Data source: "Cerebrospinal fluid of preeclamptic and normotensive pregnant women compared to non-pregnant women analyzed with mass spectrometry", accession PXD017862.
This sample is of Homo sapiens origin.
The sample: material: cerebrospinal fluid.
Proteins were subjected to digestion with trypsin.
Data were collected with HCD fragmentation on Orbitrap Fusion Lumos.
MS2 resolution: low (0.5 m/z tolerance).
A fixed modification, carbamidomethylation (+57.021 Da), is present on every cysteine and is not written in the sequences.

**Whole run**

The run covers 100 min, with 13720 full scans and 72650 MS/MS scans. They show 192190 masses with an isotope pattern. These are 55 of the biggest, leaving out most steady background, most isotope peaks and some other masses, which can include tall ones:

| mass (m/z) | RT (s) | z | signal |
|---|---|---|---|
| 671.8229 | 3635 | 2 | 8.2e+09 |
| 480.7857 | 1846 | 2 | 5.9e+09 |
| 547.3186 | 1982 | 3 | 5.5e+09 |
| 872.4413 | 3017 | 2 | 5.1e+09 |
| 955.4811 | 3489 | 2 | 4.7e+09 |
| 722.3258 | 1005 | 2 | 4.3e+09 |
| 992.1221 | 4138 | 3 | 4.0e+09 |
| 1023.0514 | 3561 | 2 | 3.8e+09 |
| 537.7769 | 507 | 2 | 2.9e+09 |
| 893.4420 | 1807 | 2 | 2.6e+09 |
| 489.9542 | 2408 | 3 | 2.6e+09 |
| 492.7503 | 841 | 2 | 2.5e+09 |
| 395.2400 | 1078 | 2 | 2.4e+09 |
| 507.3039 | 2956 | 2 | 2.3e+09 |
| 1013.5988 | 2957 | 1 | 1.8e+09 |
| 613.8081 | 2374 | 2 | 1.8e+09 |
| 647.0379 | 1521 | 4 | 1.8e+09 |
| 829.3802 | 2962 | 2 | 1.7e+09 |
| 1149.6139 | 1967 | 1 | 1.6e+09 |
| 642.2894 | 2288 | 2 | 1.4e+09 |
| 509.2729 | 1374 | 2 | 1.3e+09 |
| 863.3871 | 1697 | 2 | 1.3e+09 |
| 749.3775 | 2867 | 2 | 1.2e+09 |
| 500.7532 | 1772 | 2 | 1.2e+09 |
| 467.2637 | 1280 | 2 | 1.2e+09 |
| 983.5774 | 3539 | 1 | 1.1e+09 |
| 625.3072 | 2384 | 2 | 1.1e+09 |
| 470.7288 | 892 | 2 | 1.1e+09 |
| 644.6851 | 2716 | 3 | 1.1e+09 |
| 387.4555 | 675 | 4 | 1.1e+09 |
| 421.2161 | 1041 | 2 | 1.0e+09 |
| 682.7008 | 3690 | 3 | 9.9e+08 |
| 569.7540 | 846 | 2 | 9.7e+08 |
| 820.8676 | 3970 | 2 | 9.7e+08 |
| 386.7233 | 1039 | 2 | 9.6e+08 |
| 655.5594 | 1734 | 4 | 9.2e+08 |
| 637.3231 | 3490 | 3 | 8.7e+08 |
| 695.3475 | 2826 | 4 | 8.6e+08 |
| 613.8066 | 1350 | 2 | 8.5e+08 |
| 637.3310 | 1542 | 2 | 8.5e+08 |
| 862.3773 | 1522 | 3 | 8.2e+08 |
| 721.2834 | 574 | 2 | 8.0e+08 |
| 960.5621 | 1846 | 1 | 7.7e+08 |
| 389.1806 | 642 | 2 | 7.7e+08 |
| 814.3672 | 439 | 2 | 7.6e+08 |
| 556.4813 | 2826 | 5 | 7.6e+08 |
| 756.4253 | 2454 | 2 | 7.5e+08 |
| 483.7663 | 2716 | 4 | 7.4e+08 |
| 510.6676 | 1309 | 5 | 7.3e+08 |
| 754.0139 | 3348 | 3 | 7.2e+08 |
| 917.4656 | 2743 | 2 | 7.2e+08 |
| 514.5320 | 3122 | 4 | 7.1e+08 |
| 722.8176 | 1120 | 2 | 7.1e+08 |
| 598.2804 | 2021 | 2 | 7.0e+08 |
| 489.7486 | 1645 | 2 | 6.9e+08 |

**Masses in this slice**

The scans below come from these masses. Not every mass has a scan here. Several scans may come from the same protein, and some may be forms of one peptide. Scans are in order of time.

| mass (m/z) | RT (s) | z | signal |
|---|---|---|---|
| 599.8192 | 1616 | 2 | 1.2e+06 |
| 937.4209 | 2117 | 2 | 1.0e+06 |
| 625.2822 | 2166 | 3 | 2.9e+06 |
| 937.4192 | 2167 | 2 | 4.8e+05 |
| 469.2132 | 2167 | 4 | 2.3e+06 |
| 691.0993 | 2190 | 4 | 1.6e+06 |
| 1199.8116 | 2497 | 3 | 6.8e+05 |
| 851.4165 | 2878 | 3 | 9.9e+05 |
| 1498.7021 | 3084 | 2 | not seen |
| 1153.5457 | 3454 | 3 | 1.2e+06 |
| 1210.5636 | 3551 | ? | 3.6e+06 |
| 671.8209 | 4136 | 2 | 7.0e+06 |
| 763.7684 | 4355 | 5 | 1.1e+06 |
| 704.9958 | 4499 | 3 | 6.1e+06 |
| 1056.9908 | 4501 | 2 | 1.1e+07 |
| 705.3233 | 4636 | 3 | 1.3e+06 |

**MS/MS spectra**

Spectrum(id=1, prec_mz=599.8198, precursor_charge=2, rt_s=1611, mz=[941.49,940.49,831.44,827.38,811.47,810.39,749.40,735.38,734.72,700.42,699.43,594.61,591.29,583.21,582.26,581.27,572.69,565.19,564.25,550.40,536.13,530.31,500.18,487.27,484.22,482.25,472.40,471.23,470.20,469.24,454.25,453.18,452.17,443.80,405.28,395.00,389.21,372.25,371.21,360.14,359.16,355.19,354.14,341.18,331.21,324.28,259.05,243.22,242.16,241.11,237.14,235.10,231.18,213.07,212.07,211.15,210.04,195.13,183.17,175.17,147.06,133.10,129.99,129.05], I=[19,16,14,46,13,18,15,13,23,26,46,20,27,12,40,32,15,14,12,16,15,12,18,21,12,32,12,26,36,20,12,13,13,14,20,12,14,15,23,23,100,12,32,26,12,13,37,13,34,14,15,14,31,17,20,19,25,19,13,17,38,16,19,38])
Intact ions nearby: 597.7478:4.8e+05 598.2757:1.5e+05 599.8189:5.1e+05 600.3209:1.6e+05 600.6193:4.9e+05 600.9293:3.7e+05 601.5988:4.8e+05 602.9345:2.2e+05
Proposed sequence: EELQVIQPDK [0.99]
Labelled peaks:
y1-H2O 129.05
y1 147.06
a2 231.18
b2-H2O 241.11
b2 259.05
y3-H2O or y6-H2O²⁺ 341.18
b3-H2O 354.14
y3 359.16
y3 M+1 360.14
y4-H2O 469.24
b4-H2O 482.25
y4 487.27
b4 500.18
b5-H2O 581.27
b5-NH3 or y5-H2O 582.26
y6 699.43
y6 M+1 700.42
y7-NH3 810.39
y7 827.38
y8 940.49

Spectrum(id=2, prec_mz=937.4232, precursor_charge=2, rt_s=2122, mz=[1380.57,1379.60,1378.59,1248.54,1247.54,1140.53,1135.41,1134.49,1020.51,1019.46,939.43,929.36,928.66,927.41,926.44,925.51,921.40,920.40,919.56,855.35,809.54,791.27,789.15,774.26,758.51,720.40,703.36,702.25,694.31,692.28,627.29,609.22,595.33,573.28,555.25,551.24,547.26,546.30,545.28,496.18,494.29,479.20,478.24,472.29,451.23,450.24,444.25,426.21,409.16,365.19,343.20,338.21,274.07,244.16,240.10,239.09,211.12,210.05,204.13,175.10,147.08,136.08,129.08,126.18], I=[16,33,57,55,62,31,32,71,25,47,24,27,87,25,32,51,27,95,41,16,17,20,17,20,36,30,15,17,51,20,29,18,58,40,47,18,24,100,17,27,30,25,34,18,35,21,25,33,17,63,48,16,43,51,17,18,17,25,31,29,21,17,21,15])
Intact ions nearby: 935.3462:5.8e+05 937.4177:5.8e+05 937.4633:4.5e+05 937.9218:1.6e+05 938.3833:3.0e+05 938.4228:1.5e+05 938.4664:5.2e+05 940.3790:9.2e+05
Proposed sequence: QQ[Deamidated]THMLDVMQDHFSR [0.45]; Q[Deamidated]QTHMLDVMQDHFSR [0.20]
Labelled peaks under the best match:
y1 175.10
y3 409.16
b4-H2O 478.24
b4 496.18
y4 546.30
y4 M+1 547.26
b5-H2O 609.22
b5 627.29
y12²⁺ 758.51
b7 855.35
y7 920.40
y7 M+1 921.40
prec-H2O²⁺ 928.66
prec-NH3²⁺ 929.36
y8 1019.46
y8 M+1 1020.51
y9 1134.49
y9 M+1 1135.41
y10 1247.54
y10 M+1 1248.54
y11 1378.59
y11 M+1 1379.60

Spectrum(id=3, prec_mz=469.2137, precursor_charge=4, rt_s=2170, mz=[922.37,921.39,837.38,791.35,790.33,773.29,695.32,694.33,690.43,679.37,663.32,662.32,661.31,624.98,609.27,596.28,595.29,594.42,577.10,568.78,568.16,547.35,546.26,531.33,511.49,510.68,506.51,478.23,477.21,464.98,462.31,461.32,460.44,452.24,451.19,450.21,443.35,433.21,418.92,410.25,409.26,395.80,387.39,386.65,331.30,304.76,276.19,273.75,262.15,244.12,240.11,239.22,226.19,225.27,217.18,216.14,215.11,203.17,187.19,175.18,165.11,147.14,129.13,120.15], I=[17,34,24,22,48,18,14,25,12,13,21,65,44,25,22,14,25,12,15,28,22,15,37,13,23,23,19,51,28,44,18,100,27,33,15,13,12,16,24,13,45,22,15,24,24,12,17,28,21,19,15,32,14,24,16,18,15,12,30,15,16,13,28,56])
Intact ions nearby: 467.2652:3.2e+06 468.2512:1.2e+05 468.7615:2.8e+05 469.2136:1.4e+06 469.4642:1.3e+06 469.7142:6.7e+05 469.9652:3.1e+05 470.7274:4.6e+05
Proposed sequence: QQTHMLDVMQ[Deamidated]DHFSR [0.95]
Labelled peaks:
Imm-F 120.15
y1 175.18
y2-H2O 244.12
y2 262.15
y4²⁺ 273.75
y5²⁺ 331.30
y6²⁺ 395.80
y3 409.26
y3 M+1 410.25
y7²⁺ 461.32
prec-H2O⁴⁺ 464.98
b8²⁺ or b4-H2O 477.21
b4-NH3 478.23
y8²⁺ 510.68
y4 546.26
y4 M+1 547.35
y9²⁺ 568.16
b5-NH3 609.27
y10²⁺ 624.98
y5 661.31
y11²⁺ 690.43
y6-NH3 773.29
y6 790.33
y6 M+1 791.35
y7 921.39
y7 M+1 922.37

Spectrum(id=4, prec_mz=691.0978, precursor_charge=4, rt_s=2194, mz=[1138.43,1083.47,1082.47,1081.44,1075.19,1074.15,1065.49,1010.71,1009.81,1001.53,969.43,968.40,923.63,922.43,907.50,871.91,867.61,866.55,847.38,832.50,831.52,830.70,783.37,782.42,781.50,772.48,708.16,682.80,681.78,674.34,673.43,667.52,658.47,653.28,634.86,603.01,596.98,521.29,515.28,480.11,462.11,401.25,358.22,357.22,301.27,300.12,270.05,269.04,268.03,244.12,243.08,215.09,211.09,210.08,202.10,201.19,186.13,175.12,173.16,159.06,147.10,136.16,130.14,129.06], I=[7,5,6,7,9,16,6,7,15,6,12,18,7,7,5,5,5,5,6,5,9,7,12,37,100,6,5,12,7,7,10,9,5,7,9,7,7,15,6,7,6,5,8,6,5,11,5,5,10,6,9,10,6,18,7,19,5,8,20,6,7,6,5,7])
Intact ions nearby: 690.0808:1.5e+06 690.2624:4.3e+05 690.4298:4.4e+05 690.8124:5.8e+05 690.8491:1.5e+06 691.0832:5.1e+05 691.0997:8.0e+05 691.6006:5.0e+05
Proposed sequence: SLLSNVEGDNAVPMQHNNRPTQ[Deamidated]PLK with an M+1 precursor [0.65]
Labelled peaks:
y1-H2O 129.06
y1 147.10
a2 173.16
b2 201.19
y2-NH3 243.08
y3 357.22
b4 401.25
b5 515.28
y13³⁺ 521.29
y18³⁺ 673.43
y13²⁺ 781.50
y15²⁺ 866.55
y16²⁺ 923.63
y18²⁺ 1009.81
y19²⁺ 1074.15

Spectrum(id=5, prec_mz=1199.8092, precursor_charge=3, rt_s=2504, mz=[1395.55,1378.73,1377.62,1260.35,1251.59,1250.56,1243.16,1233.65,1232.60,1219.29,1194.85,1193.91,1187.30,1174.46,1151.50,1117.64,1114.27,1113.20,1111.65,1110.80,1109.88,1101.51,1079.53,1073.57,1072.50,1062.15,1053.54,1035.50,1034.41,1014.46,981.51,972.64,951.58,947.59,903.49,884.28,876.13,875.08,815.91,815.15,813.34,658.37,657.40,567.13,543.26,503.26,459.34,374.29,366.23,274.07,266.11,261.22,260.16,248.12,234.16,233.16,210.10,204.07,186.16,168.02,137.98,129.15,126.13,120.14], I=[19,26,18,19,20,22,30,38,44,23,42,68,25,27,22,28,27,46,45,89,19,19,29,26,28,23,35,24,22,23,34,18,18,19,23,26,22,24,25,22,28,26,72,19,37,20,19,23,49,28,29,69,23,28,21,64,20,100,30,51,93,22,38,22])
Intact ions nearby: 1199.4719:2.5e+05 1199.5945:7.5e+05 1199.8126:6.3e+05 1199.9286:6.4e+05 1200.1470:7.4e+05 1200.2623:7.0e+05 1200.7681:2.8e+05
Proposed sequence: SCDGFLTCHECLQSHECGWCGNEDNPTLGR with an M+1 precursor [0.85]
Labelled peaks:
Imm-F 120.14
b2 248.12
y5 543.26
b5 567.13
y6 657.40
y6 M+1 658.37
y16²⁺ 951.58
b16-H2O²⁺ 972.64
b16²⁺ 981.51
y10 1072.50
prec-H2O³⁺ 1193.91
y11 1232.60
y11 M+1 1233.65
y21²⁺ 1260.35

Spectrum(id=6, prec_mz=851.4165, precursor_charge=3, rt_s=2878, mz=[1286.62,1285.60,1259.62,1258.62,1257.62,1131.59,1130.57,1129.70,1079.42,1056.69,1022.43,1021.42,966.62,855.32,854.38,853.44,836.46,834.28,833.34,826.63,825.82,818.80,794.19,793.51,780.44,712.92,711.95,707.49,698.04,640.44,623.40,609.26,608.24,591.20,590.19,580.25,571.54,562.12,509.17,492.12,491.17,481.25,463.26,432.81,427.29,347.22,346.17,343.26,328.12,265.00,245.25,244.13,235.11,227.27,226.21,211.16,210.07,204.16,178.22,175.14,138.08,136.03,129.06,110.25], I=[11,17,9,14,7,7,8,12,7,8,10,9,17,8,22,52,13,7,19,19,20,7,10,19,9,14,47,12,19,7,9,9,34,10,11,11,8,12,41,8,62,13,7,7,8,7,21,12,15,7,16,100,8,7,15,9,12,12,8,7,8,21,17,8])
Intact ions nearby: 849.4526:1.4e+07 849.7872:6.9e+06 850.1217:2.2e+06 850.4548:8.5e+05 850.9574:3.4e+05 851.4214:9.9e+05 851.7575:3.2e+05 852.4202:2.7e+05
Proposed sequence: FFTREPQ[Deamidated]DTYHYLPFSLPHR [0.35]
Labelled peaks:
Imm-H 110.25
Imm-Y 136.03
y1 175.14
y7²⁺ 427.29
b11²⁺ 711.95
b12²⁺ 794.19
y7-NH3 836.46
y7 853.44
y7 M+1 854.38
y8 966.62
b8 1022.43
y17²⁺ 1079.42
y9 or y18²⁺ 1129.70

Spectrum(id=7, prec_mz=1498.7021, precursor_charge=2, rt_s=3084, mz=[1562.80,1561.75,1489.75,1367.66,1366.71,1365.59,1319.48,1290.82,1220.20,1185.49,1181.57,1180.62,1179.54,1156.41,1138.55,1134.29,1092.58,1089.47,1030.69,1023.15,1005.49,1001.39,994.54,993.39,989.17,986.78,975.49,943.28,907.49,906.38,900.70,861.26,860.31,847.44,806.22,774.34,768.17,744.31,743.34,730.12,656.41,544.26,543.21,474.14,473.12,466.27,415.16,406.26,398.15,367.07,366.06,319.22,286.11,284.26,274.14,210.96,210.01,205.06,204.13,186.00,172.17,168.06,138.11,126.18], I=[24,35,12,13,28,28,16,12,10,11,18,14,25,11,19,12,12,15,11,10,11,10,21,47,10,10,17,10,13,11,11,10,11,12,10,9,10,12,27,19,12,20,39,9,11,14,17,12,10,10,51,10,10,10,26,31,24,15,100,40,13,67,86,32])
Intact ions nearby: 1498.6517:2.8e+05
Proposed sequence: NGNELSDFQTNVDPVGESVSYSIHSTAK with an M+1 precursor [0.99]
Labelled peaks:
b3 286.11
y3 319.22
b4-NH3 398.15
y4 406.26
b4 415.16
y5 543.21
y6 656.41
b7 730.12
y7 743.34
y7 M+1 744.31
b8-NH3 860.31
y8 906.38
y9-H2O 975.49
y9 993.39
y9 M+1 994.54
b9 1005.49
b10-NH3 1089.47
y10 1092.58
y11 1179.54
y11 M+1 1180.62
b12 1319.48
y13 1365.59
y13 M+1 1366.71
y15 1561.75
y15 M+1 1562.80

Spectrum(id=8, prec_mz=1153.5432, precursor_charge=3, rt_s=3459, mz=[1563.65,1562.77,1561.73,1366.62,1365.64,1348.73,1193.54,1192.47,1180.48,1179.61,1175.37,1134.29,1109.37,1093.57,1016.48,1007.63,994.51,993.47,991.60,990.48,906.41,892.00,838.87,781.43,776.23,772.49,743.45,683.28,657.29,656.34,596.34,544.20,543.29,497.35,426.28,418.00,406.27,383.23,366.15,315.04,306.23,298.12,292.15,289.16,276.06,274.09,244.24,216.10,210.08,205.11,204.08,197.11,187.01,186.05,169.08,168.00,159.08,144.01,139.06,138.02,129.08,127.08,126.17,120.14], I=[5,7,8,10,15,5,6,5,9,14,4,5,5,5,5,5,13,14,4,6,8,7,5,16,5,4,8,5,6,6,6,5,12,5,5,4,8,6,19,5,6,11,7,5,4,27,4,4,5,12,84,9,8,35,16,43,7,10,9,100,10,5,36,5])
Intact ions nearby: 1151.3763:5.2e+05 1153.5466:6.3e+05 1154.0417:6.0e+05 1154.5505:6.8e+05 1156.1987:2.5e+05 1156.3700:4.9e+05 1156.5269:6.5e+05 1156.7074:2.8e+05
Proposed sequence: WFKN[Deamidated]GNELSDFQTNVDPVGESVSYSIHSTAK with an M+1 precursor [0.75]; WFKN[Deamidated]GNELSDFQ[Deamidated]TNVDPVGESVSYSIHSTAK [0.05]
Labelled peaks under the best match:
Imm-F 120.14
y1-H2O 129.08
b2²⁺ 168.00
y4²⁺ 204.08
b4²⁺ 289.16
a2 306.23
y4 406.27
y9²⁺ 497.35
y5 543.29
y5 M+1 544.20
y6 656.34
y13²⁺ 683.28
y7 743.45
y15-H2O²⁺ 772.49
y15²⁺ 781.43
y16²⁺ 838.87
y8 906.41
b8 990.48
b8 M+1 991.60
y9 993.47
y11 1179.61
y11 M+1 1180.48
b10 1192.47
y13-NH3 1348.73
y13 1365.64
y13 M+1 1366.62

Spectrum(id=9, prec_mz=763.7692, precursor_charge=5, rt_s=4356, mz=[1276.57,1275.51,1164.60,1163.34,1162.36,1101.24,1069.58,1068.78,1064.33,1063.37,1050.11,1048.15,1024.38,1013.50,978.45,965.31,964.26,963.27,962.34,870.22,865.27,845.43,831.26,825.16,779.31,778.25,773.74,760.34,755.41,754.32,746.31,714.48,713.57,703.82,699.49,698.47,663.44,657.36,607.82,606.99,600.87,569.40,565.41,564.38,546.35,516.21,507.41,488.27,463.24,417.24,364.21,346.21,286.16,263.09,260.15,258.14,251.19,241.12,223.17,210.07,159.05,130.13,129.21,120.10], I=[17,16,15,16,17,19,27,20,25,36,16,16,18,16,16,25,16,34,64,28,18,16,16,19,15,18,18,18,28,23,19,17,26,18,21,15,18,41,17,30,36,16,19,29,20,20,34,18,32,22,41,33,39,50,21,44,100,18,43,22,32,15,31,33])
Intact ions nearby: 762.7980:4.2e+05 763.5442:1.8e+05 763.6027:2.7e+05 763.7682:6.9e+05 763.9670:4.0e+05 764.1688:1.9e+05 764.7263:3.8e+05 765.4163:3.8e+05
Proposed sequence: not identified

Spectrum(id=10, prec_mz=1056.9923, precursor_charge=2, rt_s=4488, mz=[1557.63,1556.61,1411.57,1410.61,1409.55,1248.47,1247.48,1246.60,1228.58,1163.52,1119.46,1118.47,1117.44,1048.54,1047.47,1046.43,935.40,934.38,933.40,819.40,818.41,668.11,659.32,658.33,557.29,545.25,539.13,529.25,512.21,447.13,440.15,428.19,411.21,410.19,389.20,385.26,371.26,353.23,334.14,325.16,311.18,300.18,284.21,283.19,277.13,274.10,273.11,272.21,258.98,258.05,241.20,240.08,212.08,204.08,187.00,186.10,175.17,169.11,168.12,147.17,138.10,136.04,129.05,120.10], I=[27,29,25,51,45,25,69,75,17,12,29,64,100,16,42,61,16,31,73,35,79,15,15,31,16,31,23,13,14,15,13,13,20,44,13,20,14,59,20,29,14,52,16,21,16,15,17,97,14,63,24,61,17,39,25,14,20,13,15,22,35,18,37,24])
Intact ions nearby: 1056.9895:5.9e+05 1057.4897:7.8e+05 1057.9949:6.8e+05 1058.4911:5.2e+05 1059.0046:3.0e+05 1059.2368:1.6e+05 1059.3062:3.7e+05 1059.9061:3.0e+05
Proposed sequence: EQLGEFYEALDCLCIPR [0.99]
Labelled peaks:
Imm-F 120.10
Imm-Y 136.04
y1 175.17
b2-H2O 240.08
b2 258.05
y2 272.21
b3-H2O 353.23
b3 371.26
y3 385.26
b4-H2O 410.19
b4 428.19
a5 529.25
b5-H2O 539.13
y4 545.25
b5 557.29
y5 658.33
y5 M+1 659.32
y6 818.41
y6 M+1 819.40
y7 933.40
y7 M+1 934.38
y8 1046.43
y8 M+1 1047.47
y9 1117.44
y9 M+1 1118.47
b10-NH3 1163.52
y10-H2O 1228.58
y10 1246.60
y10 M+1 1247.48
y11 1409.55
y12 1556.61
y12 M+1 1557.63

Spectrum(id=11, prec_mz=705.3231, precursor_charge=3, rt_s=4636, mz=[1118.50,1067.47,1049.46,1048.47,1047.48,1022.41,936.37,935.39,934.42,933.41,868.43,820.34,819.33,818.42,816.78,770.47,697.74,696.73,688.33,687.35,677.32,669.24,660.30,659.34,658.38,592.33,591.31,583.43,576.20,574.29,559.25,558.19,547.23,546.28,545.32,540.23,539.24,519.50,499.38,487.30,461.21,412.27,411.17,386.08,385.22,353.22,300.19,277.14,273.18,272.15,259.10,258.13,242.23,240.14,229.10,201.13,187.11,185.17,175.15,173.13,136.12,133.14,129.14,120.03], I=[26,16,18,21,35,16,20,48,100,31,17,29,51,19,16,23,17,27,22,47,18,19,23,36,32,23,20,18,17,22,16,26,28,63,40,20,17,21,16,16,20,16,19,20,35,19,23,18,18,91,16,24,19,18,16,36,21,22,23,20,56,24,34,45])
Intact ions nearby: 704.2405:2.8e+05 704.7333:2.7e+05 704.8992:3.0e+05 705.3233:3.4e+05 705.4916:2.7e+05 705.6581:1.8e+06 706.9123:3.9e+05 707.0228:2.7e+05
Proposed sequence: no peptide assigned

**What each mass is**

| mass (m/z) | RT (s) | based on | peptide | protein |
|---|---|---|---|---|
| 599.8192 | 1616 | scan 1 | EELQVIQPDK | SIRPA (or a close relative) |
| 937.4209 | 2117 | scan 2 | QQ[Deamidated]THMLDVMQDHFSR (only a guess) | CLU, if the peptide is right |
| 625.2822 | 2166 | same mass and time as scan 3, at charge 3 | QQTHMLDVMQ[Deamidated]DHFSR | CLU |
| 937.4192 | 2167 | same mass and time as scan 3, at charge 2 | QQTHMLDVMQ[Deamidated]DHFSR | CLU |
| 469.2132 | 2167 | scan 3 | QQTHMLDVMQ[Deamidated]DHFSR | CLU |
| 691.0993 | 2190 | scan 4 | SLLSNVEGDNAVPMQHNNRPTQ[Deamidated]PLK with an M+1 precursor (uncertain) | CA1, if the peptide is right |
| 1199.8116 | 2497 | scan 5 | SCDGFLTCHECLQSHECGWCGNEDNPTLGR with an M+1 precursor | MEGF8 |
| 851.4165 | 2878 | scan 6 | FFTREPQ[Deamidated]DTYHYLPFSLPHR (only a guess) | CLU, if the peptide is right |
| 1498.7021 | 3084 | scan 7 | NGNELSDFQTNVDPVGESVSYSIHSTAK with an M+1 precursor | SIRPA |
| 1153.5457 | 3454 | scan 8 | WFKN[Deamidated]GNELSDFQTNVDPVGESVSYSIHSTAK with an M+1 precursor (uncertain) | SIRPA, if the peptide is right |
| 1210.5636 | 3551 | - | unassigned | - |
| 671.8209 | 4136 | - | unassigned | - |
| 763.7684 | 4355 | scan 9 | unassigned | - |
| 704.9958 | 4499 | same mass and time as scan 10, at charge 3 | EQLGEFYEALDCLCIPR | ORM2 |
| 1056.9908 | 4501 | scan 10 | EQLGEFYEALDCLCIPR | ORM2 |
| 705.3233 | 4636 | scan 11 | unassigned | - |

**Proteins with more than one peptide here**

- Scans 1 and 7: 2 peptides of Tyrosine-protein phosphatase non-receptor type substrate 1 (SIRPA, P78324). These scans cover residues 32-41 and 187-214 of its 504 residues. 1 of the peptides could also come from a close relative. Scan 8 may belong here too.